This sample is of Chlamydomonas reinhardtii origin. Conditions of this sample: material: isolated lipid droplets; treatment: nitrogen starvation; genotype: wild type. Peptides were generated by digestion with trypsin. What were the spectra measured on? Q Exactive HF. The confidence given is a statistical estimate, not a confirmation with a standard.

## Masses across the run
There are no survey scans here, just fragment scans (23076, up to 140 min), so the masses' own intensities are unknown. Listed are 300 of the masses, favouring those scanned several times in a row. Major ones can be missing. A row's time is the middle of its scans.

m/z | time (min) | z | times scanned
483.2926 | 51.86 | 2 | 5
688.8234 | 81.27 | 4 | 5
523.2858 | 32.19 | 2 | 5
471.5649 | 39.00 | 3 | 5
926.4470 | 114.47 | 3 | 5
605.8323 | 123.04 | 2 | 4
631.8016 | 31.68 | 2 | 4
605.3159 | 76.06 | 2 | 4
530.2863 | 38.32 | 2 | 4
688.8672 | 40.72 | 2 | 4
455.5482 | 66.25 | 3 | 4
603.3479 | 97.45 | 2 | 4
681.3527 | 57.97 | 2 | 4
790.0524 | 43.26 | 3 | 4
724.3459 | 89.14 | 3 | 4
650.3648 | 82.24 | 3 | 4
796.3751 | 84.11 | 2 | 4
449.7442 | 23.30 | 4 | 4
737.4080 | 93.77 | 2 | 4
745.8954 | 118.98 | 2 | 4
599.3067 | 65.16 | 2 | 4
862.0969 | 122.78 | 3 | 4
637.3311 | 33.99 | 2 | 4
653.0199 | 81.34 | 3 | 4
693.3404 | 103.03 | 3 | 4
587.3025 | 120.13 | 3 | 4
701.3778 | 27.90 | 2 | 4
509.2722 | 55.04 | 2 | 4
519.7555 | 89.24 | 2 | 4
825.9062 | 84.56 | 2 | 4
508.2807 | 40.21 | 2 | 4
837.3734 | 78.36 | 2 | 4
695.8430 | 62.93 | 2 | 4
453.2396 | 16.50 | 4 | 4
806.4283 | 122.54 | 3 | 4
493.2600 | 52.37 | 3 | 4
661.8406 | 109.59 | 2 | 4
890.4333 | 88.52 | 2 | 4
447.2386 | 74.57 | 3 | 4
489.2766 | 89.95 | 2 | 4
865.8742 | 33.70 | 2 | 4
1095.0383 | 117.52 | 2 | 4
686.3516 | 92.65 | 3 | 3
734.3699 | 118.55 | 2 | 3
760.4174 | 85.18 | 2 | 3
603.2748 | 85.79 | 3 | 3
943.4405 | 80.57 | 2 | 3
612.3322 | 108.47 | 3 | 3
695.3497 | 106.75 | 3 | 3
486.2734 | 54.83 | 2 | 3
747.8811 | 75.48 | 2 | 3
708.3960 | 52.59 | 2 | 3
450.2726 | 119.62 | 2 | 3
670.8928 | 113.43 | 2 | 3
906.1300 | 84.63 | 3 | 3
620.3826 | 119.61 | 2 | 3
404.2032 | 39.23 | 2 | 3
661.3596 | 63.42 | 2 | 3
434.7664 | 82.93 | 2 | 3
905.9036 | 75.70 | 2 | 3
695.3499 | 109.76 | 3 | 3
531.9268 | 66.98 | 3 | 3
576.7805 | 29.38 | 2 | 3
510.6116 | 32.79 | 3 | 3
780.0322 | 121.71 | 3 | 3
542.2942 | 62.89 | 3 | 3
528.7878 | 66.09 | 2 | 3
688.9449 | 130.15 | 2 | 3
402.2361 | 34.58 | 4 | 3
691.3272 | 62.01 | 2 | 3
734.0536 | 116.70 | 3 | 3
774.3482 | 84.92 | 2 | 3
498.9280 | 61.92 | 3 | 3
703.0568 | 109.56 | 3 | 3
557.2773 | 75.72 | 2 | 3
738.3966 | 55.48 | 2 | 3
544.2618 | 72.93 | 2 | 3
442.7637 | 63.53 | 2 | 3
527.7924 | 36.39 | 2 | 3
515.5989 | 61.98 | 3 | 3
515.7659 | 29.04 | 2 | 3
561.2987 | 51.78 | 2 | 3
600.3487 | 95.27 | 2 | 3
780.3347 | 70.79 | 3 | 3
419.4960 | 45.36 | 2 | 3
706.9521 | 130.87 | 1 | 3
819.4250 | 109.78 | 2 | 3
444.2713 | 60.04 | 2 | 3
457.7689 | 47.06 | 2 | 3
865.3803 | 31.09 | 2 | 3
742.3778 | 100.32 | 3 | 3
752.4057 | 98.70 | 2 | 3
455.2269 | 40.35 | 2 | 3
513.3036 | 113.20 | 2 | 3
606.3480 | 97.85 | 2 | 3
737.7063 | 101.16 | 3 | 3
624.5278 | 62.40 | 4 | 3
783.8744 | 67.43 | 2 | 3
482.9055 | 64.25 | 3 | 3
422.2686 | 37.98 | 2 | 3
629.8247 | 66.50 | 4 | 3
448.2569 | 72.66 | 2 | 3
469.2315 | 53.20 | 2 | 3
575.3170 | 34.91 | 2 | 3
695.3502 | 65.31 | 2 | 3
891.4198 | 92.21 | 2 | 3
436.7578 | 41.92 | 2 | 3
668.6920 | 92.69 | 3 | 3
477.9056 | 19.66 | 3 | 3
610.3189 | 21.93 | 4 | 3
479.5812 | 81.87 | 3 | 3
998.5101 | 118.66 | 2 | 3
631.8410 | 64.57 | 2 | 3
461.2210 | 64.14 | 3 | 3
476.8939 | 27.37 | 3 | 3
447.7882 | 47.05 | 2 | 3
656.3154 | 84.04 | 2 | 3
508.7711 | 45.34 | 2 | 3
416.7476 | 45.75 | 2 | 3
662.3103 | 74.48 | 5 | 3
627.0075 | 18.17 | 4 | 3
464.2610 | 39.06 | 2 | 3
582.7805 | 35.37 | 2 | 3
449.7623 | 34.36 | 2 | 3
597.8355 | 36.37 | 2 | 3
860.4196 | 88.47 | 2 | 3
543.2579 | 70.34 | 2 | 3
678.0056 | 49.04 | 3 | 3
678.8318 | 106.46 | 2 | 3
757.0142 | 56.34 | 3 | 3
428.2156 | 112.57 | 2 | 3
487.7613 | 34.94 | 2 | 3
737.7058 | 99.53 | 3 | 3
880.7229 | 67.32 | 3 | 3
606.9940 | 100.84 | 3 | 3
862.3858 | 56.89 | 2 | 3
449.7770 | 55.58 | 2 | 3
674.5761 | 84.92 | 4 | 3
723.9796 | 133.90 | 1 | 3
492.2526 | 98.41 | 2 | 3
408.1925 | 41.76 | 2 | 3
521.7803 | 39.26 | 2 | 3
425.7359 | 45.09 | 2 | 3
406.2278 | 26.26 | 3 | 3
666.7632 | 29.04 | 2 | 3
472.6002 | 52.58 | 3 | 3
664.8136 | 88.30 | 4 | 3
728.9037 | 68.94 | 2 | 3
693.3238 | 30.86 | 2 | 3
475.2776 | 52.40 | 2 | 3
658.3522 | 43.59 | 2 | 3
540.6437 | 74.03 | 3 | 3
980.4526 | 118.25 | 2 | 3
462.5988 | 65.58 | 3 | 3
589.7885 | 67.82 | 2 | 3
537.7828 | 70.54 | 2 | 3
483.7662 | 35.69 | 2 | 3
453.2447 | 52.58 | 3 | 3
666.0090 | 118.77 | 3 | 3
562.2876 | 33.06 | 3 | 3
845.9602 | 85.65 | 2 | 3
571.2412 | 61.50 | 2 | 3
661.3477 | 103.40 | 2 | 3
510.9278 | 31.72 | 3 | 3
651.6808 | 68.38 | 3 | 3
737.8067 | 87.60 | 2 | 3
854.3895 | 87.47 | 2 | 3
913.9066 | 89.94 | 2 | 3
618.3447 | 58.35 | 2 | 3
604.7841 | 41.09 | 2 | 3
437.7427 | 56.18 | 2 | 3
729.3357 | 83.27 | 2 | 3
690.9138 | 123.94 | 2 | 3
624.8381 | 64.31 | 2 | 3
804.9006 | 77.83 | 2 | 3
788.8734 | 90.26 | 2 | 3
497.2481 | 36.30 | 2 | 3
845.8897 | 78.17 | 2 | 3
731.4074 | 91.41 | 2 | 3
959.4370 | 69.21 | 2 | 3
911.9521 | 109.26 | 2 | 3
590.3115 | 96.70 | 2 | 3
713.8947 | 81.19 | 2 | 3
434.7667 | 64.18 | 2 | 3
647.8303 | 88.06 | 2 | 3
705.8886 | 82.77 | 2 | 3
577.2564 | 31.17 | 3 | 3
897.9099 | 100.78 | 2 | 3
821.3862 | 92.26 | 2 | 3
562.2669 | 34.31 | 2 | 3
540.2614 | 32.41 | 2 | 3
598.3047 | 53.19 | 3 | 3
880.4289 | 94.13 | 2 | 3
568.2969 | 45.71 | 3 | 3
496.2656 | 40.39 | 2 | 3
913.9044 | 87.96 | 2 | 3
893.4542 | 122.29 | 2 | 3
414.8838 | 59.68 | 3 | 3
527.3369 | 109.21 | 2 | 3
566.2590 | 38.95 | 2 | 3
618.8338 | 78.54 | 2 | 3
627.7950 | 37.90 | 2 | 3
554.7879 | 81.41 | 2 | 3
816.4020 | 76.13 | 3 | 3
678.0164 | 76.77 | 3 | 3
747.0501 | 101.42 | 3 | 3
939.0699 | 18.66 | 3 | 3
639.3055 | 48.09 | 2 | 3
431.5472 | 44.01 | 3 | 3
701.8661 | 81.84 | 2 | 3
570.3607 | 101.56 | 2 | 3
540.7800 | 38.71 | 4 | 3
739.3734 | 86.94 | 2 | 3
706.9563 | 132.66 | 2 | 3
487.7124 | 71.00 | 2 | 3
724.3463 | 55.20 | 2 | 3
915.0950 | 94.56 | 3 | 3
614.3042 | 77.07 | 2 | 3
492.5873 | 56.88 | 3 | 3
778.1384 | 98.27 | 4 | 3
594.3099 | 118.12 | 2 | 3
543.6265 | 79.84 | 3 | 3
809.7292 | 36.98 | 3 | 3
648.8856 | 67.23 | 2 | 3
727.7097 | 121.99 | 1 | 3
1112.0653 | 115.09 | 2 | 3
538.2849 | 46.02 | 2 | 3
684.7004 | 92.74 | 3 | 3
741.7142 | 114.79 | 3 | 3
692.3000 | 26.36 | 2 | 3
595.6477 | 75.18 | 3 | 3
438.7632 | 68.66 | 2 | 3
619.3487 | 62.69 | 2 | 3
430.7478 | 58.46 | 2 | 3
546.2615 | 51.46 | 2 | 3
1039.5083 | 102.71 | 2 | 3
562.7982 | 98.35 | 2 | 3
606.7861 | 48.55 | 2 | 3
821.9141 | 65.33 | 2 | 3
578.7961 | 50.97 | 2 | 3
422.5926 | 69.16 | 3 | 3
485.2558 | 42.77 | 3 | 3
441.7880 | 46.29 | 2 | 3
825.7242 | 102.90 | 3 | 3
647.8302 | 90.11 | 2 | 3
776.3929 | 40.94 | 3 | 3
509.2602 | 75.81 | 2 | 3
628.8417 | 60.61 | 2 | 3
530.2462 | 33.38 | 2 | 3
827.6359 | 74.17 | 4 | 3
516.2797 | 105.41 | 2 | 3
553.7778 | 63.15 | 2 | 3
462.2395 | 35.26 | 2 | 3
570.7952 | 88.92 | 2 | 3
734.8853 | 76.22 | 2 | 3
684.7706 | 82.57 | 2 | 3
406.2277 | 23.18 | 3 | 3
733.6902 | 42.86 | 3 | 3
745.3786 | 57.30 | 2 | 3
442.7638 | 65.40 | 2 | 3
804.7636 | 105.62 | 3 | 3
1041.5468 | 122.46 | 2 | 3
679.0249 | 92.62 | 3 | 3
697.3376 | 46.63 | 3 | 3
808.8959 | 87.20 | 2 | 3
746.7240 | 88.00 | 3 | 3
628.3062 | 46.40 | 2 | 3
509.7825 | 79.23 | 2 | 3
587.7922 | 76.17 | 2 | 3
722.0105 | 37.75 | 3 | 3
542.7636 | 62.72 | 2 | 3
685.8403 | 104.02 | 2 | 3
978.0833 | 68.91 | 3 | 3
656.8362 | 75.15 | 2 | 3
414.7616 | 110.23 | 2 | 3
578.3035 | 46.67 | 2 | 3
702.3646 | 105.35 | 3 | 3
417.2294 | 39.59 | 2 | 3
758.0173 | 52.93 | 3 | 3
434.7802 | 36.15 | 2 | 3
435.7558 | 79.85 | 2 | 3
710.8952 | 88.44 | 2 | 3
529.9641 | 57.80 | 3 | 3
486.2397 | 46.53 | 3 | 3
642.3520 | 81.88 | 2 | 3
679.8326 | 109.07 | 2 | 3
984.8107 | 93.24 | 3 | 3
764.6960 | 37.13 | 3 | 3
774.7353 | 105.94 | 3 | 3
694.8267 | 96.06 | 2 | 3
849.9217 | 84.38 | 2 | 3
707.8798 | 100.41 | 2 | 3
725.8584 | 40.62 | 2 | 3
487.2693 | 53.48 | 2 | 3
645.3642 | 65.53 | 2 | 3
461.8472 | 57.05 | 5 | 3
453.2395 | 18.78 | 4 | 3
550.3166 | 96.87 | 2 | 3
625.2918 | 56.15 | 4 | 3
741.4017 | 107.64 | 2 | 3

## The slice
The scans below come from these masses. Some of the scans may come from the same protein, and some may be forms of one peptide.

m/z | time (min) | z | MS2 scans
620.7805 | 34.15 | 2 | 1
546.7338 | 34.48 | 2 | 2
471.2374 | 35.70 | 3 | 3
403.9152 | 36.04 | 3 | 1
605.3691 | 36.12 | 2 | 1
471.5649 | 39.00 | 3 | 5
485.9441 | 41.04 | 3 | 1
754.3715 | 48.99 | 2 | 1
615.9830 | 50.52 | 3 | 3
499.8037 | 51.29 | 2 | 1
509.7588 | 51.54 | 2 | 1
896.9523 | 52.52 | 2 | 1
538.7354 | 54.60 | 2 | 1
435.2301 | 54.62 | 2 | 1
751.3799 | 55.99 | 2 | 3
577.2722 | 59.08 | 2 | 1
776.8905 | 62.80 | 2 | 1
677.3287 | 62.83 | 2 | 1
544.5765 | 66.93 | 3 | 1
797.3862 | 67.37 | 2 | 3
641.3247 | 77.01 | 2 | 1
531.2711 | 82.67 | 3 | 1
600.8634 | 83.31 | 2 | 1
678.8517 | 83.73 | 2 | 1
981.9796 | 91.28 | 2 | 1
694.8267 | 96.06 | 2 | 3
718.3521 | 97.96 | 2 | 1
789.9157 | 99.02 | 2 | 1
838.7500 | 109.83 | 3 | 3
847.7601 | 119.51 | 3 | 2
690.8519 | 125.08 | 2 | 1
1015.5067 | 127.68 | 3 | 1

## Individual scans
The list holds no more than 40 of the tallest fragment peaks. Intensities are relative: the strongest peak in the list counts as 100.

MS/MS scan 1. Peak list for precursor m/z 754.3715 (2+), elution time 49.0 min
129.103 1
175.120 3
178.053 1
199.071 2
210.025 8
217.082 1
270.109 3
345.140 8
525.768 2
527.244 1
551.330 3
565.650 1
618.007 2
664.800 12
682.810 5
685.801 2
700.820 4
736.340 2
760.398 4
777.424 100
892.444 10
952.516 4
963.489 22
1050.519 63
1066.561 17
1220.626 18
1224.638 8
Fragment assignments: 175.12 (y1); 551.33 (y4); 777.42 (y6); 892.44 (y7); 963.49 (y8); 1050.52 (y9); 525.77 (y9++); 1220.63 (y11); 217.08 (b2); 345.14 (b4); 760.40 (y6-NH3); 199.07 (b2-H2O); 270.11 (b3-H2O); 527.24 (b6-H2O)
Plausible peptides: {"DTAGLSADPETFKR": "99%"}
Protein: Chlorophyll a-b binding protein of LHCII type I, chloroplastic (cabII-1, P14273)

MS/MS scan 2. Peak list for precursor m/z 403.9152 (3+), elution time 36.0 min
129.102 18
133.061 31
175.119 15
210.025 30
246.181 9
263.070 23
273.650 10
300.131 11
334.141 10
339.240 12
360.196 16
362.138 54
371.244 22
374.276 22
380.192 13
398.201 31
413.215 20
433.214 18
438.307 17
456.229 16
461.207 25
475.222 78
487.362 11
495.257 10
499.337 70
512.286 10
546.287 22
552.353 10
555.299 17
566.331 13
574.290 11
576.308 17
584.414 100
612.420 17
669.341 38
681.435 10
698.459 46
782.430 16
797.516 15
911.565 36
Fragment assignments: 246.18 (y2); 374.28 (y3); 487.36 (y4); 584.41 (y5); 698.46 (y6); 797.52 (y7); 911.57 (y8); 413.22 (b4); 512.29 (b5); 129.10 (y1-H2O); 681.44 (y6-NH3); 495.26 (b5-NH3); 300.13 (int. GQN); 339.24 (int. PIK); 438.31 (int. PIKV)
Plausible peptides: {"IGQNVNPIKVK": "99%"}
Protein: Photosystem I reaction center subunit II, chloroplastic (psaD, Q39615)

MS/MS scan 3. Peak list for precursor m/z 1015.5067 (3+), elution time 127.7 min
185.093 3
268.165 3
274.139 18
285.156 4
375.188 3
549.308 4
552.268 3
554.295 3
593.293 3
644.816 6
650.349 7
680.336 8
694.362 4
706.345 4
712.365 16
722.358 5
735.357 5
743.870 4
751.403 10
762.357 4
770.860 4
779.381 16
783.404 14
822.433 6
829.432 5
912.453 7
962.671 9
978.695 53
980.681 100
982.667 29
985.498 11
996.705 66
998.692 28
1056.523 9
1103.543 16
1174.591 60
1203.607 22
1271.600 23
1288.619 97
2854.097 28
Fragment assignments: 274.14 (y3); 375.19 (y4); 650.35 (y6); 751.40 (y7); 822.43 (y8); 985.50 (y9); 1056.52 (y10); 1203.61 (y11); 268.17 (b3); 1103.54 (b10); 552.27 (b10++); 1174.59 (b11); 1288.62 (b12); 644.82 (b12++); 743.87 (b14++); 779.38 (b15++); 593.29 (y11-H2O++); 1271.60 (b12-NH3); 735.36 (b14-NH3++); 770.86 (b15-NH3++); 912.45 (b18-H2O++); 185.09 (int. PS); 285.16 (int. AVN); 554.30 (int. PTAVNA)
Plausible peptides: {"GPIQNLDDHLANPTAVNAFAYATKFTPSA": "99%"}
Protein: a variant or close relative of Chlorophyll a-b binding protein of LHCII type I, chloroplastic (cabII-1, P14273)

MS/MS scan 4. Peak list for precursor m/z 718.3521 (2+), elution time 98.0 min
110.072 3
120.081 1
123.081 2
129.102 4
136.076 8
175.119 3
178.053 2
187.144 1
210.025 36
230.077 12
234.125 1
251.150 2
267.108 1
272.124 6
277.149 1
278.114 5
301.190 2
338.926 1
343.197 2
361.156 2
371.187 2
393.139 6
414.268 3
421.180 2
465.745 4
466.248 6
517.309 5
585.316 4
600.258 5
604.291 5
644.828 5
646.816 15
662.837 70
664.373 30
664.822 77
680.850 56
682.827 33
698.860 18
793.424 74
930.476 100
Fragment assignments: 175.12 (y1); 517.31 (y4); 664.37 (y5); 793.42 (y6); 930.48 (y7); 465.75 (y7++); 230.08 (b2); 393.14 (b3); 343.20 (int. TQL); 110.07 (immonium H); 120.08 (immonium F); 136.08 (immonium Y)
Plausible peptides: {"DNYLHEFTQLR": "99%"}
Protein: Ubiquinol oxidase (CHLRE_03g172500v5, A8IEF7)

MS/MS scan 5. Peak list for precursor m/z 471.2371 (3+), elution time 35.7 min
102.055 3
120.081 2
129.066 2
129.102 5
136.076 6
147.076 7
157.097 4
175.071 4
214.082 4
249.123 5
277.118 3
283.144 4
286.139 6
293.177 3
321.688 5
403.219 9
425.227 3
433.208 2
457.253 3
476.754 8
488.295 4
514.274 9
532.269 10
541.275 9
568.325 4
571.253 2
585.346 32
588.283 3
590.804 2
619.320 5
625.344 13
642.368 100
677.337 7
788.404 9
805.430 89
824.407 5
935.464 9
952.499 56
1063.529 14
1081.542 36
Fragment assignments: 488.30 (y4); 585.35 (y5); 293.18 (y5++); 642.37 (y6); 321.69 (y6++); 805.43 (y7); 403.22 (y7++); 952.50 (y8); 476.75 (y8++); 1081.54 (y9); 541.28 (y9++); 590.80 (y10++); 619.32 (y11++); 175.07 (b2); 129.10 (y1-H2O); 568.33 (y5-NH3); 625.34 (y6-NH3); 788.40 (y7-NH3); 935.46 (y8-NH3); 1063.53 (y9-H2O); 532.27 (y9-H2O++); 214.08 (b3-H2O); 147.08 (a2); 157.10 (int. GV); 249.12 (int. EF-CO); 277.12 (int. EF); 286.14 (int. GVE); 425.23 (int. GPNR); 433.21 (int. GVEF); 102.06 (immonium E); 120.08 (immonium F); 136.08 (immonium Y)
Plausible peptides: {"SSGVEFYGPNRAK": "99%"}
Protein: Chlorophyll a-b binding protein of LHCII type I, chloroplastic (cabII-1, P14273)

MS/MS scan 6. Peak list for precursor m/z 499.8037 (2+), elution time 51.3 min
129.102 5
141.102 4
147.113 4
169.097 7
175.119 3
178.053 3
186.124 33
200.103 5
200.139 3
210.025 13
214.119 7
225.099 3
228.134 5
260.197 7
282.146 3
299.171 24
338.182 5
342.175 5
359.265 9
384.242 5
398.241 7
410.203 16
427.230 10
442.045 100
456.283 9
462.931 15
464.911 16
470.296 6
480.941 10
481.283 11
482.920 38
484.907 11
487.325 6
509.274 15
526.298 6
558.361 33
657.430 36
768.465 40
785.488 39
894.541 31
Fragment assignments: 147.11 (y1); 260.20 (y2); 359.27 (y3); 487.33 (y4); 558.36 (y5); 657.43 (y6); 785.49 (y7); 214.12 (b2); 342.18 (b3); 129.10 (y1-H2O); 470.30 (y4-NH3); 768.47 (y7-NH3); 186.12 (a2); 299.17 (int. QVA); 398.24 (int. VQVA); 427.23 (int. QVAQ)
Plausible peptides: {"NVQVAQVLK": "99%"}
Protein: Chitin-binding type-2 domain-containing protein (CHLRE_08g363100v5, A0A2K3DGN6)

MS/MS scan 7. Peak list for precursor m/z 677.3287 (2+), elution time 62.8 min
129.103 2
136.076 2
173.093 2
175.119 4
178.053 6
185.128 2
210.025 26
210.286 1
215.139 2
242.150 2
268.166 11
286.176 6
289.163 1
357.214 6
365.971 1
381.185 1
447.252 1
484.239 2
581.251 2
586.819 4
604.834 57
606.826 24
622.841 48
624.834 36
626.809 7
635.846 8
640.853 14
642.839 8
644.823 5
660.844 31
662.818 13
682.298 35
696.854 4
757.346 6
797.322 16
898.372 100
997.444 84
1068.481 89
Fragment assignments: 175.12 (y1); 581.25 (y5); 682.30 (y6); 797.32 (y7); 898.37 (y8); 997.44 (y9); 1068.48 (y10); 173.09 (b2); 286.18 (b3); 357.21 (b4); 268.17 (b3-H2O); 185.13 (int. IA); 215.14 (int. TI)
Plausible peptides: {"ATIAVTDTSMGMR": "99%"}
Protein: Chitin-binding type-2 domain-containing protein (CHLRE_08g363100v5, A0A2K3DGN6)

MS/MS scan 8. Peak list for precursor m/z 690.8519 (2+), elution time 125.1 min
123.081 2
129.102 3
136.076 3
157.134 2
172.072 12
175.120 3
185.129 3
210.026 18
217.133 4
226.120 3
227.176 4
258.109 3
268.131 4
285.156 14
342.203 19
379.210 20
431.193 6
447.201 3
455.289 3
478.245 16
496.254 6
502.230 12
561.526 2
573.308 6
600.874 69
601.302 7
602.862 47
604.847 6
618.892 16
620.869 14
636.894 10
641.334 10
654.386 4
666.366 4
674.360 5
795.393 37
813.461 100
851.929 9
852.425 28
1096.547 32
Fragment assignments: 496.25 (y3); 666.37 (y5); 852.43 (y7); 1096.55 (y9); 172.07 (b2); 285.16 (b3); 129.10 (y1-H2O); 478.25 (y3-H2O); 268.13 (b3-NH3); 258.11 (int. GEA); 431.19 (int. PFGE); 502.23 (int. EAVW[Oxidation]); 601.30 (int. PFGEAV)
Plausible peptides: {"NGIPFGEAVW[Oxidation]FK": "70%"}
Protein: a variant or close relative of Chlorophyll a-b binding protein of LHCII type I, chloroplastic (cabII-1, P14273), if the peptide is right

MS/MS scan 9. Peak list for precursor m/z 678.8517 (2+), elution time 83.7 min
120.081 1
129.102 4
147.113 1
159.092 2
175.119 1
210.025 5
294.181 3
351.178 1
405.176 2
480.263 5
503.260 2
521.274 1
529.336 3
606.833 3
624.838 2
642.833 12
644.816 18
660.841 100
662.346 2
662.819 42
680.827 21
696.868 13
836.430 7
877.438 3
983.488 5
Fragment assignments: 147.11 (y1); 294.18 (y2); 480.26 (y3); 836.43 (y7); 983.49 (y8); 606.83 (y10++); 521.27 (b5); 877.44 (b9); 129.10 (y1-H2O); 503.26 (b5-H2O); 120.08 (immonium F); 159.09 (immonium W)
Plausible peptides: {"SGTKFGEAVWFK": "90%"}
Protein: Chlorophyll a-b binding protein of LHCII type I, chloroplastic (cabII-1, P14273)

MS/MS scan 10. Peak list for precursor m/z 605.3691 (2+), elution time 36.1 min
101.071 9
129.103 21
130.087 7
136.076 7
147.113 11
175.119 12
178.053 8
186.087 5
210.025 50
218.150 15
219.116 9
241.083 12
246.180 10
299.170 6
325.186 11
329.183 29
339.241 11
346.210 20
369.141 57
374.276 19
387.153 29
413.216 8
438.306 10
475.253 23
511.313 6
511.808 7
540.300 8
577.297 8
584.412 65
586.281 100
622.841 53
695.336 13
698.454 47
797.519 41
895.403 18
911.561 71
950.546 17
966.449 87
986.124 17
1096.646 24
Same neutral mass as scan 2, at another charge and at about the same time. Recurring here: that scan's b4, y2, y3, y5, y6, y7 and y8.
Fragment assignments: 147.11 (y1); 246.18 (y2); 374.28 (y3); 584.41 (y5); 698.45 (y6); 797.52 (y7); 911.56 (y8); 1096.65 (y10); 299.17 (b3); 413.22 (b4); 129.10 (y1-H2O); 130.09 (y1-NH3); 511.81 (y9-NH3++); 325.19 (int. NPI); 339.24 (int. PIK); 438.31 (int. PIKV); 101.07 (immonium Q)
Plausible peptides: {"IGQNVNPIKVK": "99%"}
Protein: Photosystem I reaction center subunit II, chloroplastic (psaD, Q39615)

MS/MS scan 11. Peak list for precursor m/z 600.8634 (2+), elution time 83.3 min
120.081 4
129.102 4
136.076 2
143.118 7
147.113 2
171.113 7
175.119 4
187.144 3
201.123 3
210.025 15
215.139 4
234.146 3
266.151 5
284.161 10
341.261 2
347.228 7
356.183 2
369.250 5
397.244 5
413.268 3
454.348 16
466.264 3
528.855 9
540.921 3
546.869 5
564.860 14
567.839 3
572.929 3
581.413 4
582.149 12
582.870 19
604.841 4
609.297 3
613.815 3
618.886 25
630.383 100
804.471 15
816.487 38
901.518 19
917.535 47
Fragment assignments: 147.11 (y1); 234.15 (y2); 347.23 (y3); 630.38 (y6); 816.49 (y8); 917.54 (y9); 171.11 (b2); 129.10 (y1-H2O); 143.12 (a2); 187.14 (int. IT-CO); 201.12 (int. LS); 215.14 (int. IT); 266.15 (int. SVP-H2O); 284.16 (int. SVP); 397.24 (int. PSVL)
Plausible peptides: {"AVITSVPSVLSK": "99%"}
Protein: Chitin-binding type-2 domain-containing protein (CHLRE_08g363100v5, A0A2K3DGN6)

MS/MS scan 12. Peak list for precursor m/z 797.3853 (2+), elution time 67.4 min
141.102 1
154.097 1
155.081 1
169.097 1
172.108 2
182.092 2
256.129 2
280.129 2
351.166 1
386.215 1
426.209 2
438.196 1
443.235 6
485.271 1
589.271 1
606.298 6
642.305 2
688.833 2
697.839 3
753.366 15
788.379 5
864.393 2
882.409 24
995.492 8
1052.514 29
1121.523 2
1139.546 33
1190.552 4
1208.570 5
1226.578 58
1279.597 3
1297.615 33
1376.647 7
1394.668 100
Fragment assignments: 386.22 (y3); 443.24 (y4); 606.30 (y5); 753.37 (y6); 882.41 (y7); 995.49 (y8); 1052.51 (y9); 1139.55 (y10); 1226.58 (y11); 1297.62 (y12); 1394.67 (y13); 697.84 (y13++); 426.21 (y4-NH3); 589.27 (y5-NH3); 864.39 (y7-H2O); 1279.60 (y12-H2O); 1376.65 (y13-H2O); 688.83 (y13-H2O++); 182.09 (b2-H2O); 280.13 (b3-NH3); 351.17 (b4-NH3); 438.20 (b5-NH3); 1190.55 (b12-H2O); 172.11 (a2); 788.38 (precursor-H2O++); 141.10 (int. AP-CO); 155.08 (int. GP); 169.10 (int. AP); 256.13 (int. PAS)
Plausible peptides: {"QAPASSGIEFYGPNR": "99%"}
Protein: a variant or close relative of Chlorophyll a-b binding protein of LHCII type I, chloroplastic (cabII-1, P14273)

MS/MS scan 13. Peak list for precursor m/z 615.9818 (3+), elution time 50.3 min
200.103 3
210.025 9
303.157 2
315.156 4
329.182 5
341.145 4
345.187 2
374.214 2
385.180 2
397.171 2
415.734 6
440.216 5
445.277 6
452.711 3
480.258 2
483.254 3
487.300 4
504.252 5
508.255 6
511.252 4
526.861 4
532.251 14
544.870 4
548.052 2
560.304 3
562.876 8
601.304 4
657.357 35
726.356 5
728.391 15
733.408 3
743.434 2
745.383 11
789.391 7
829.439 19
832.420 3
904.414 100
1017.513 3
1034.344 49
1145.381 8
Fragment assignments: 445.28 (y5); 560.30 (y6); 657.36 (y7); 329.18 (y7++); 728.39 (y8); 829.44 (y9); 345.19 (b3); 508.26 (b4); 303.16 (b5++); 789.39 (b7); 904.41 (b8); 452.71 (b8++); 1017.51 (b9); 480.26 (a4); 341.15 (int. APDG); 397.17 (int. PPSD); 440.22 (int. PDGAV); 511.25 (int. PDGAVA)
Plausible peptides: {"STRYPPSDITAPDGAVAK": "99%"}
Protein: Ubiquinol oxidase (CHLRE_03g172500v5, A8IEF7)

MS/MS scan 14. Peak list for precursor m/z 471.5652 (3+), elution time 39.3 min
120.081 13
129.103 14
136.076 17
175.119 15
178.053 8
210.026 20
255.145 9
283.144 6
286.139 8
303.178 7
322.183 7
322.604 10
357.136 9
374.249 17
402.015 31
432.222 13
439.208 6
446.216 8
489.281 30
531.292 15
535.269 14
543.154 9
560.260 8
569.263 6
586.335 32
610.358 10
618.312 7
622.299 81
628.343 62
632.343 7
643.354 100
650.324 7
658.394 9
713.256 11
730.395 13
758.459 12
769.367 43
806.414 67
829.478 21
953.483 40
Relative to scan 5, this peptide measures about 0.98 Da heavier. Moved by the same mass, divided by the ion's charge: scan 5's y4 to 489.28, y5 to 586.34, y6 to 643.35, y6++ to 322.18, y7 to 806.41.
Fragment assignments: 374.25 (y3); 489.28 (y4); 586.34 (y5); 643.35 (y6); 322.18 (y6++); 806.41 (y7); 953.48 (y8); 129.10 (y1-H2O); 286.14 (int. GVE); 120.08 (immonium F); 136.08 (immonium Y)
Plausible peptides: {"SSGVEFYGPN[Deamidated]RAK": "98%"}
Protein: Chlorophyll a-b binding protein of LHCII type I, chloroplastic (cabII-1, P14273)

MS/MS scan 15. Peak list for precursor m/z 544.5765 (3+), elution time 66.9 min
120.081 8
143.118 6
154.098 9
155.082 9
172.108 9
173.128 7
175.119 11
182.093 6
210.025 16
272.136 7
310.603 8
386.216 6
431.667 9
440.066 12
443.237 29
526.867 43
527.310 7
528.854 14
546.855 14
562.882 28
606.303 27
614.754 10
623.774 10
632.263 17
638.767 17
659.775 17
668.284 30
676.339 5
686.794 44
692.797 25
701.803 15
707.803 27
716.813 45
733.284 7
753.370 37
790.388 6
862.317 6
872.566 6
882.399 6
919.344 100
Compared with scan 12, this peptide measures about 37.95 Da heavier. The peaks in common include that scan's y3, y4, y5 and y6. Shifted by that mass, divided by the ion's charge: that scan's y13++ to 716.81.
Fragment assignments: 175.12 (y1); 386.22 (y3); 443.24 (y4); 606.30 (y5); 753.37 (y6); 668.28 (y12++); 716.81 (y13++); 272.14 (y2-NH3); 659.78 (y12-NH3++); 707.80 (y13-H2O++); 182.09 (b2-H2O); 172.11 (a2); 120.08 (immonium F)
Plausible peptides: {"QAPASSGIEFYGPNR plus a calcium ion in place of two protons (+37.947 Da), site not determined": "90%"}
Protein: a variant or close relative of Chlorophyll a-b binding protein of LHCII type I, chloroplastic (cabII-1, P14273)

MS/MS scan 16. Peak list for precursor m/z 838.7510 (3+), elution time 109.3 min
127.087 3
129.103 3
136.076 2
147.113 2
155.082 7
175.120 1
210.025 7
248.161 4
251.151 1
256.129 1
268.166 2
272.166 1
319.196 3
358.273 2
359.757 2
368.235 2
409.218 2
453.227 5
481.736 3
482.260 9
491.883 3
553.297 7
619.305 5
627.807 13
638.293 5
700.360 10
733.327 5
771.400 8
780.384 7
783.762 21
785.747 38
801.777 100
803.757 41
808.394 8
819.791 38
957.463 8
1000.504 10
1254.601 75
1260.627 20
Fragment assignments: 147.11 (y1); 248.16 (y2); 319.20 (y3); 482.26 (y4); 553.30 (y5); 700.36 (y6); 771.40 (y7); 1254.60 (y12); 627.81 (y12++); 155.08 (b2); 268.17 (b3); 481.74 (b9++); 1260.63 (b12); 129.10 (y1-H2O); 127.09 (a2); 256.13 (int. PGT); 136.08 (immonium Y)
Plausible peptides: {"GPLQNLSDHLANPGTNNAFAYATK": "90%"}
Protein: a variant or close relative of Chlorophyll a-b binding protein of LHCII type I, chloroplastic (cabII-1, P14273)

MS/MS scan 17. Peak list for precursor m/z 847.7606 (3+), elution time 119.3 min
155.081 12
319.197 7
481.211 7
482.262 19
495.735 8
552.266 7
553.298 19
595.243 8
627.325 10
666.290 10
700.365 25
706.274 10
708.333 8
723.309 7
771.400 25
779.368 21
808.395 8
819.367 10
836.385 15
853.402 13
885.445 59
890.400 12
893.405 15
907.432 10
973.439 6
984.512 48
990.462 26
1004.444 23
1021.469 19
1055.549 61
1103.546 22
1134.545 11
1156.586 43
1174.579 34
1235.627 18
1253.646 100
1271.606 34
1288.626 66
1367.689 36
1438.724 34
Compared with scan 3, this peptide measures about 503.24 Da lighter. The peaks in common include scan 3's b10, b11 and b12. Moved by the same mass: that scan's y8 to 319.20 (y3 here), y9 to 482.26 (y4 here), y10 to 553.30 (y5 here), y11 to 700.37 (y6 here).
Fragment assignments: 319.20 (y3); 482.26 (y4); 553.30 (y5); 700.37 (y6); 771.40 (y7); 885.45 (y8); 984.51 (y9); 1055.55 (y10); 1156.59 (y11); 1253.65 (y12); 627.33 (y12++); 1367.69 (y13); 1438.72 (y14); 155.08 (b2); 853.40 (b8); 990.46 (b9); 495.74 (b9++); 1103.55 (b10); 1174.58 (b11); 1288.63 (b12); 1235.63 (y12-H2O); 836.39 (b8-NH3); 973.44 (b9-NH3); 1271.61 (b12-NH3)
Plausible peptides: {"GPIQNLDDHLANPTAVNAFAYATK": "99%"}
Protein: a variant or close relative of Chlorophyll a-b binding protein of LHCII type I, chloroplastic (cabII-1, P14273)

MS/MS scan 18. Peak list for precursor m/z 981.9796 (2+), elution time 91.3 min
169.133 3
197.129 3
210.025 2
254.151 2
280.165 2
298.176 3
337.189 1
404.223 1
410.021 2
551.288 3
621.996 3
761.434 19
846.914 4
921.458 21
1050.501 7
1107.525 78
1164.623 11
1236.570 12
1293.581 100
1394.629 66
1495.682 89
Fragment assignments: 404.22 (y3); 551.29 (y4); 761.43 (y6); 921.46 (y7); 1050.50 (y8); 1107.53 (y9); 1236.57 (y10); 1293.58 (y11); 1394.63 (y12); 1495.68 (y13); 254.15 (b3-H2O); 169.13 (int. PV-CO); 197.13 (int. PV); 280.17 (int. PVT-H2O); 298.18 (int. PVT)
Plausible peptides: {"ISAPVTTGEGEC[Carbamidomethyl]PLFQTR": "99%"}
Protein: Ubiquinol oxidase (CHLRE_03g172500v5, A8IEF7)

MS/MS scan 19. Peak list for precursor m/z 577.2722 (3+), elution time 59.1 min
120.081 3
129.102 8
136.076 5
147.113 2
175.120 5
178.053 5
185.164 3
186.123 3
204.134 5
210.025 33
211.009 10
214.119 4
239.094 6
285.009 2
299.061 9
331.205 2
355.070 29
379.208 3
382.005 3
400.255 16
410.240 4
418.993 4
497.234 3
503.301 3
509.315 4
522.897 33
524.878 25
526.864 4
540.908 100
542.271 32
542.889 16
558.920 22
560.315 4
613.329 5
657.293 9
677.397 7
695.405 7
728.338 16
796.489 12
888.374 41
Fragment assignments: 175.12 (y1); 379.21 (y3); 542.27 (y4); 657.29 (y5); 728.34 (y6); 888.37 (y7); 695.41 (b7); 410.24 (b4-H2O); 509.32 (b5-H2O); 677.40 (b7-H2O); 120.08 (immonium F); 136.08 (immonium Y)
Plausible peptides: {"EGKIVPAM[Oxidation]C[Carbamidomethyl]ADYGFR": "99%"}
Protein: Ubiquinol oxidase (CHLRE_03g172500v5, A8IEF7)

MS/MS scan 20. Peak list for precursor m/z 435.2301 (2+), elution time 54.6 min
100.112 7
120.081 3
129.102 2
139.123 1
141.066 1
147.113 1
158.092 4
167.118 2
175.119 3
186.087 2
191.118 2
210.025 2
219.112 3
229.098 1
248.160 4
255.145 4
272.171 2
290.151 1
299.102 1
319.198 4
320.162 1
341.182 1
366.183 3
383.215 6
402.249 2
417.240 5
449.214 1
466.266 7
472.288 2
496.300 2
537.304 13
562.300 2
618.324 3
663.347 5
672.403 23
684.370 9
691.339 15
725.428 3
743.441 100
Fragment assignments: 147.11 (y1); 248.16 (y2); 319.20 (y3); 466.27 (y4); 537.30 (y5); 684.37 (y6); 186.09 (b2); 129.10 (y1-H2O); 158.09 (a2); 120.08 (immonium F)
Plausible peptides: {"NAFAFATK": "99%"}
Protein: Chlorophyll a-b binding protein of LHCII type I, chloroplastic (cabII-1, P14273)

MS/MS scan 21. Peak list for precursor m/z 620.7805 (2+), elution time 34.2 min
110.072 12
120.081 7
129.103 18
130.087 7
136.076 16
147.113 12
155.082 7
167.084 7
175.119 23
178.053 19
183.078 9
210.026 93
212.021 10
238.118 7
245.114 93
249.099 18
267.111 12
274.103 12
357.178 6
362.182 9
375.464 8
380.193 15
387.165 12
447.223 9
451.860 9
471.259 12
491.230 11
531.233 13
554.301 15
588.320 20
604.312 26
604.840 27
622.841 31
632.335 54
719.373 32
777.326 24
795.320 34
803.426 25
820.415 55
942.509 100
Fragment assignments: 147.11 (y1); 632.34 (y5); 719.37 (y6); 820.42 (y7); 274.10 (b3); 129.10 (y1-H2O); 130.09 (y1-NH3); 447.22 (y3-NH3)
Plausible peptides: {"TGDM[Oxidation]TSPAW[Dioxidation]VK": "85%"}
Protein: Ubiquinol oxidase (CHLRE_03g172500v5, A8IEF7)

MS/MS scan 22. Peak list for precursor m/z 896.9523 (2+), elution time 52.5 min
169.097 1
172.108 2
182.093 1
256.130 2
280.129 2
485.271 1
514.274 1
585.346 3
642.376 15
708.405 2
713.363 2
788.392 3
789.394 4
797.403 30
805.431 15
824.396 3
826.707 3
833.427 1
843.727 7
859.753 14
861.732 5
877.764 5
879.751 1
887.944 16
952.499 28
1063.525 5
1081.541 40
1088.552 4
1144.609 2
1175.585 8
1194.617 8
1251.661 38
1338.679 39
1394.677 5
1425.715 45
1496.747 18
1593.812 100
Compared with scan 12, the neutral mass is about 199.13 Da heavier. Shifted by that mass: that scan's y3 to 585.35 (y5 here), y4 to 642.38 (y6 here), y5 to 805.43 (y7 here), y6 to 952.50 (y8 here), y7 to 1081.54 (y9 here).
Fragment assignments: 585.35 (y5); 642.38 (y6); 805.43 (y7); 952.50 (y8); 1081.54 (y9); 1194.62 (y10); 1251.66 (y11); 1338.68 (y12); 1425.72 (y13); 713.36 (y13++); 1496.75 (y14); 1593.81 (y15); 797.40 (y15++); 788.39 (b15++); 1063.53 (y9-H2O); 182.09 (b2-H2O); 280.13 (b3-NH3); 172.11 (a2); 887.94 (precursor-H2O++); 169.10 (int. AP); 256.13 (int. PAS)
Plausible peptides: {"QAPASSGIEFYGPNRAK": "99%"}
Protein: a variant or close relative of Chlorophyll a-b binding protein of LHCII type I, chloroplastic (cabII-1, P14273)

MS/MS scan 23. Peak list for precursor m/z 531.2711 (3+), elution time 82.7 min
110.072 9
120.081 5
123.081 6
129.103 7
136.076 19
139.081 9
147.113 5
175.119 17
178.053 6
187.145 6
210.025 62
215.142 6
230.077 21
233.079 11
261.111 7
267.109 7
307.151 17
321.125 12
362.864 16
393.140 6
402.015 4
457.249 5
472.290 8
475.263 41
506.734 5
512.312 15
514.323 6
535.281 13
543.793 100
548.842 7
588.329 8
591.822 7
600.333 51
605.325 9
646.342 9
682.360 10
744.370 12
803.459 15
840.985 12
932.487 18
Against scan 4, the neutral mass is about 156.10 Da heavier. Shared peaks include scan 4's b2, b3 and y1. Moved by the same mass, divided by the ion's charge: that scan's y7++ to 543.79 (y8++ here).
Fragment assignments: 175.12 (y1); 475.26 (y7++); 543.79 (y8++); 600.33 (y9++); 230.08 (b2); 393.14 (b3); 803.46 (y6-NH3); 932.49 (y7-NH3); 535.28 (y8-NH3++); 591.82 (y9-NH3++); 267.11 (int. HE); 110.07 (immonium H); 120.08 (immonium F); 136.08 (immonium Y)
Plausible peptides: {"DNYLHEFTQLRR": "90%"}
Protein: Ubiquinol oxidase (CHLRE_03g172500v5, A8IEF7)

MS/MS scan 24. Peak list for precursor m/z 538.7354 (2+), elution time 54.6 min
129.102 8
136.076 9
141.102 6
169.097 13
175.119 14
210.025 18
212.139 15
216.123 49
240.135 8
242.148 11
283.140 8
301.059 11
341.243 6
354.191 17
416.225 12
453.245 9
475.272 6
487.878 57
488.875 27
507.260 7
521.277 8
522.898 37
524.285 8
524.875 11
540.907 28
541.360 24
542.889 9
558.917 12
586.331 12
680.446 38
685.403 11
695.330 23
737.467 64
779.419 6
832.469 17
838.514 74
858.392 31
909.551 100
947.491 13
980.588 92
Fragment assignments: 175.12 (y1); 695.33 (y5); 858.39 (y6); 136.08 (immonium Y)
Plausible peptides: {"M[Oxidation]AYNFMQR": "90%"}
Protein: Ubiquinol oxidase (CHLRE_03g172500v5, A8IEF7)

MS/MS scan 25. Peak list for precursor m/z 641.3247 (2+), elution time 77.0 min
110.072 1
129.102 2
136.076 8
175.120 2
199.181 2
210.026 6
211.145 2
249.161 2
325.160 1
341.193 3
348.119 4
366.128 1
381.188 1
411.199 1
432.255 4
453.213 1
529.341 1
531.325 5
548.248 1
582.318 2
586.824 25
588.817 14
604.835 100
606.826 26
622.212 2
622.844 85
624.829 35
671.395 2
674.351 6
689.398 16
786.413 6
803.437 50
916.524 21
Fragment assignments: 175.12 (y1); 432.26 (y4); 531.33 (y5); 689.40 (y7); 803.44 (y8); 916.52 (y9); 366.13 (b3); 671.40 (y7-H2O); 786.41 (y8-NH3); 348.12 (b3-H2O); 136.08 (immonium Y)
Plausible peptides: {"DSYLNSAVSAVR": "99%"}
Protein: Chitin-binding type-2 domain-containing protein (CHLRE_08g363100v5, A0A2K3DGN6)

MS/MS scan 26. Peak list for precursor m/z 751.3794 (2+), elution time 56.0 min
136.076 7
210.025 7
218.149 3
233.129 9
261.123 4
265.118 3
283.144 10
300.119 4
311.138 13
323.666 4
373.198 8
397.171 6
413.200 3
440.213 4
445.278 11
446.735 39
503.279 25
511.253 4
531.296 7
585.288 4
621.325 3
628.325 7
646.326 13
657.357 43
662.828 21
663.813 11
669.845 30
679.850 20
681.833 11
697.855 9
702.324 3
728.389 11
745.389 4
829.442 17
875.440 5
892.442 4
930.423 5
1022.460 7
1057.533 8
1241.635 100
Relative to scan 13, this peptide measures about 344.18 Da lighter. The peaks in common include scan 13's y5, y7, y8 and y9.
Fragment assignments: 218.15 (y2); 445.28 (y5); 657.36 (y7); 728.39 (y8); 829.44 (y9); 1057.53 (y11); 1241.64 (y13); 621.33 (y13++); 669.85 (y14++); 261.12 (b2); 233.13 (a2); 300.12 (int. PSD); 397.17 (int. PPSD); 413.20 (int. PSDI); 440.21 (int. PDGAV); 511.25 (int. PDGAVA); 585.29 (int. PSDITA); 136.08 (immonium Y)
Plausible peptides: {"YPPSDITAPDGAVAK": "99%"}
Protein: Ubiquinol oxidase (CHLRE_03g172500v5, A8IEF7)

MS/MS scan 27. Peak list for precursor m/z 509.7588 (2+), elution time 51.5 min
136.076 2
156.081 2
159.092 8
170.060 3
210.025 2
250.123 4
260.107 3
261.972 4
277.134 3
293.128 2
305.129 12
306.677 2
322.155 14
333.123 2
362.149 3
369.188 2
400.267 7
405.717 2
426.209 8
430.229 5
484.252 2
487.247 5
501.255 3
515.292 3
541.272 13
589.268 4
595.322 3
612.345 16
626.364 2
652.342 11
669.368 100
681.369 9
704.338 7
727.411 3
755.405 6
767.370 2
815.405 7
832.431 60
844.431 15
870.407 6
Fragment assignments: 400.27 (y3); 515.29 (y4); 612.35 (y5); 306.68 (y5++); 669.37 (y6); 832.43 (y7); 595.32 (y5-NH3); 652.34 (y6-NH3); 815.41 (y7-NH3); 322.16 (a2); 369.19 (int. PDR); 426.21 (int. GPDR); 136.08 (immonium Y); 159.09 (immonium W)
Plausible peptides: {"WYGPDRPK": "99%"}
Protein: a variant or close relative of Chlorophyll a-b binding protein of LHCII type I, chloroplastic (cabII-1, P14273)

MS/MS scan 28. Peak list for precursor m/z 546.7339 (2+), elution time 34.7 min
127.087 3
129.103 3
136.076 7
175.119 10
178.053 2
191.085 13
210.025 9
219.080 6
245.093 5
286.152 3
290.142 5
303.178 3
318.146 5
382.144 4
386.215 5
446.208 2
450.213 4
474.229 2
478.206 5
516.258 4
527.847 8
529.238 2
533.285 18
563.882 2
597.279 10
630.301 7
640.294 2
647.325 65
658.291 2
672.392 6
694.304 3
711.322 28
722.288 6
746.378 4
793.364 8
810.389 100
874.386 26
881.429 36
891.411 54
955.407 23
Against scan 24, this peptide measures about 16.00 Da heavier. Shared peaks include that scan's y1. Shifted by that mass: scan 24's y5 to 711.32, y6 to 874.39.
Fragment assignments: 175.12 (y1); 303.18 (y2); 450.21 (y3); 597.28 (y4); 711.32 (y5); 874.39 (y6); 219.08 (b2); 382.14 (b3); 286.15 (y2-NH3); 386.22 (y3-CH4SO); 533.29 (y4-CH4SO); 647.33 (y5-CH4SO); 694.30 (y5-NH3); 810.39 (y6-CH4SO); 881.43 (y7-CH4SO); 318.15 (b3-CH4SO); 191.09 (a2); 136.08 (immonium Y)
Plausible peptides: {"M[Oxidation]AYNFM[Oxidation]QR": "99%"}
Protein: Ubiquinol oxidase (CHLRE_03g172500v5, A8IEF7)

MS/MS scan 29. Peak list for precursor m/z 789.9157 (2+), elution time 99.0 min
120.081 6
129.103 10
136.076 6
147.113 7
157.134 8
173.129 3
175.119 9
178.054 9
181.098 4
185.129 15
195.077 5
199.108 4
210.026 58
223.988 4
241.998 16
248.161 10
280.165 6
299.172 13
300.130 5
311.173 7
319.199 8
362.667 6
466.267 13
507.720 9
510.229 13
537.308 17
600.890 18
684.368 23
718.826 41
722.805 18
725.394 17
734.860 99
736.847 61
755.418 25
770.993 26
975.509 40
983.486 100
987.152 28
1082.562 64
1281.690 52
Against scan 20, this peptide measures about 709.37 Da heavier. Recurring here: that scan's y1, y2, y3, y4, y5 and y6.
Fragment assignments: 147.11 (y1); 248.16 (y2); 319.20 (y3); 466.27 (y4); 537.31 (y5); 684.37 (y6); 755.42 (y7); 983.49 (y9); 1082.56 (y10); 185.13 (b2); 299.17 (b3); 129.10 (y1-H2O); 157.13 (a2); 300.13 (int. NNA); 120.08 (immonium F)
Plausible peptides: {"LANPTVNNAFAFATK": "99%"}
Protein: Chlorophyll a-b binding protein of LHCII type I, chloroplastic (cabII-1, P14273)

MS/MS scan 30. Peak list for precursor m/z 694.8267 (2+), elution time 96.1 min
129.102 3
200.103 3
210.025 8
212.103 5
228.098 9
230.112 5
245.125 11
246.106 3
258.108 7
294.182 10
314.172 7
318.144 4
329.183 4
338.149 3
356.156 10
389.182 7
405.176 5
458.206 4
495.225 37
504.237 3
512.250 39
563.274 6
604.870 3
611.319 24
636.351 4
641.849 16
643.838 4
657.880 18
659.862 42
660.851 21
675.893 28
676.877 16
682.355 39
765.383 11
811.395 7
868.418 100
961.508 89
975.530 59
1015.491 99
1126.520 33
Fragment assignments: 294.18 (y2); 512.25 (y3); 611.32 (y4); 682.36 (y5); 811.40 (y6); 868.42 (y7); 1015.49 (y8); 246.11 (b3); 129.10 (y1-H2O); 495.23 (y3-NH3); 1126.52 (y9-NH3); 563.27 (y9-H2O++); 228.10 (b3-H2O); 356.16 (b4-H2O); 212.10 (int. TQ-H2O); 230.11 (int. TQ); 258.11 (int. GEA); 318.14 (int. VW[Dioxidation]); 389.18 (int. AVW[Dioxidation]); 405.18 (int. FGEA)
Plausible peptides: {"SGTQFGEAVW[Dioxidation]FK": "90%"}
Protein: a variant or close relative of Chlorophyll a-b binding protein of LHCII type I, chloroplastic (cabII-1, P14273)

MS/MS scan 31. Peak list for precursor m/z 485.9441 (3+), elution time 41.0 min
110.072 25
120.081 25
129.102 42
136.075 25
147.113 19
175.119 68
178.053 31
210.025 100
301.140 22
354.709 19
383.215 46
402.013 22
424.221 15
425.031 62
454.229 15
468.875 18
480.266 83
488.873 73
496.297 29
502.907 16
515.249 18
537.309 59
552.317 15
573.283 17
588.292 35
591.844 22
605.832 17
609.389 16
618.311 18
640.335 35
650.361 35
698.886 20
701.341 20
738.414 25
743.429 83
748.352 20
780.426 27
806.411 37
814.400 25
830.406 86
Fragment assignments: 175.12 (y1); 383.22 (y3); 496.30 (y4); 609.39 (y5); 738.41 (y6); 650.36 (y10++); 424.22 (b6++); 537.31 (b8++); 605.83 (b9++); 588.29 (b4-NH3); 830.41 (b6-NH3); 480.27 (precursor-NH3+++); 110.07 (immonium H); 136.08 (immonium Y)
Plausible peptides: {"RYRELELIHAR": "99%"}
Protein: Chlorophyll a-b binding protein of LHCII type I, chloroplastic (cabII-1, P14273)

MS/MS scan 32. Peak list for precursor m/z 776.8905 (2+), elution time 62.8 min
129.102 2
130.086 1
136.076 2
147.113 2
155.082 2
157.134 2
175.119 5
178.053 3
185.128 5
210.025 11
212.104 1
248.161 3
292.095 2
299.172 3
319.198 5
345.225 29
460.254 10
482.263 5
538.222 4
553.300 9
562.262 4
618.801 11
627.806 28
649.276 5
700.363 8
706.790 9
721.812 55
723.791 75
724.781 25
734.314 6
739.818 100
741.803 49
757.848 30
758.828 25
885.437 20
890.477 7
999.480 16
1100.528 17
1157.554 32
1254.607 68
Relative to scan 16, the neutral mass is about 961.46 Da lighter. The peaks in common include scan 16's y1, y2, y3, y4, y5, y6, y12 and y12++.
Fragment assignments: 147.11 (y1); 248.16 (y2); 319.20 (y3); 482.26 (y4); 553.30 (y5); 700.36 (y6); 885.44 (y8); 999.48 (y9); 1100.53 (y10); 1157.55 (y11); 1254.61 (y12); 627.81 (y12++); 185.13 (b2); 299.17 (b3); 129.10 (y1-H2O); 130.09 (y1-NH3); 618.80 (y12-H2O++); 157.13 (a2); 136.08 (immonium Y)
Plausible peptides: {"LANPGTNNAFAYATK": "99%"}
Protein: a variant or close relative of Chlorophyll a-b binding protein of LHCII type I, chloroplastic (cabII-1, P14273)

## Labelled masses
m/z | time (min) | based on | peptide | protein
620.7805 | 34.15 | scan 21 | TGDM[Oxidation]TSPAW[Dioxidation]VK | Ubiquinol oxidase (A8IEF7)
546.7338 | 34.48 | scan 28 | M[Oxidation]AYNFM[Oxidation]QR | Ubiquinol oxidase (A8IEF7)
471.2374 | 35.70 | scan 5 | SSGVEFYGPNRAK | cabII-1
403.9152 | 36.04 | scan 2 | IGQNVNPIKVK | psaD
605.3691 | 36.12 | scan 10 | IGQNVNPIKVK | psaD
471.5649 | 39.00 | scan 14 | SSGVEFYGPN[Deamidated]RAK | cabII-1
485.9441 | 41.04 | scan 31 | RYRELELIHAR | cabII-1
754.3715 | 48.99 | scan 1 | DTAGLSADPETFKR | cabII-1
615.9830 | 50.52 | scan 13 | STRYPPSDITAPDGAVAK | Ubiquinol oxidase (A8IEF7)
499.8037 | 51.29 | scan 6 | NVQVAQVLK | Chitin-binding type-2 domain-containing protein (A0A2K3DGN6)
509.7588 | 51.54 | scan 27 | WYGPDRPK | a variant or close relative of cabII-1
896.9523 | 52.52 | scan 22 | QAPASSGIEFYGPNRAK | a variant or close relative of cabII-1
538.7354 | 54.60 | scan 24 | M[Oxidation]AYNFMQR | Ubiquinol oxidase (A8IEF7)
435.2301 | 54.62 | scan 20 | NAFAFATK | cabII-1
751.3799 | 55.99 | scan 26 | YPPSDITAPDGAVAK | Ubiquinol oxidase (A8IEF7)
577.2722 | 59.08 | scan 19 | EGKIVPAM[Oxidation]C[Carbamidomethyl]ADYGFR | Ubiquinol oxidase (A8IEF7)
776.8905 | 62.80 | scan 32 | LANPGTNNAFAYATK | a variant or close relative of cabII-1
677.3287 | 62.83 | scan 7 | ATIAVTDTSMGMR | Chitin-binding type-2 domain-containing protein (A0A2K3DGN6)
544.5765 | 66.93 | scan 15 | QAPASSGIEFYGPNR, carrying a calcium ion in place of two protons (+37.947 Da) at an undetermined site | a variant or close relative of cabII-1
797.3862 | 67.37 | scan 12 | QAPASSGIEFYGPNR | a variant or close relative of cabII-1
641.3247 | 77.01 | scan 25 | DSYLNSAVSAVR | Chitin-binding type-2 domain-containing protein (A0A2K3DGN6)
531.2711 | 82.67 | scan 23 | DNYLHEFTQLRR | Ubiquinol oxidase (A8IEF7)
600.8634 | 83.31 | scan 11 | AVITSVPSVLSK | Chitin-binding type-2 domain-containing protein (A0A2K3DGN6)
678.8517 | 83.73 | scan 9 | SGTKFGEAVWFK | cabII-1
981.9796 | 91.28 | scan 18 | ISAPVTTGEGEC[Carbamidomethyl]PLFQTR | Ubiquinol oxidase (A8IEF7)
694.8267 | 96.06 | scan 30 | SGTQFGEAVW[Dioxidation]FK | a variant or close relative of cabII-1
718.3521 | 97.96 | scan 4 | DNYLHEFTQLR | Ubiquinol oxidase (A8IEF7)
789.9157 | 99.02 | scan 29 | LANPTVNNAFAFATK | cabII-1
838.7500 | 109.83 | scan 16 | GPLQNLSDHLANPGTNNAFAYATK | a variant or close relative of cabII-1
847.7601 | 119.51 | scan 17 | GPIQNLDDHLANPTAVNAFAYATK | a variant or close relative of cabII-1
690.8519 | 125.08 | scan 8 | NGIPFGEAVW[Oxidation]FK (uncertain) | a variant or close relative of cabII-1, if the peptide is right
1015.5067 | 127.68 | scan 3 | GPIQNLDDHLANPTAVNAFAYATKFTPSA | a variant or close relative of cabII-1

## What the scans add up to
- Scans 1, 3, 5, 9, 12, 14, 15, 16, 17, 20, 22, 27, 29, 30, 31 and 32: 14 peptides of Chlorophyll a-b binding protein of LHCII type I, chloroplastic (cabII-1, P14273) or of its close relatives. Scan 8 may belong here too.
- Scans 4, 13, 18, 19, 21, 23, 24, 26 and 28: 8 peptides of Ubiquinol oxidase (CHLRE_03g172500v5, A8IEF7). These scans cover residues 28-60, 84-113, 184-194 and 304-311 of its 416 residues.
- Scans 6, 7, 11 and 25: 4 peptides of Chitin-binding type-2 domain-containing protein (CHLRE_08g363100v5, A0A2K3DGN6). These scans cover residues 69-80, 149-161, 652-660 and 1287-1298 of its 1838 residues.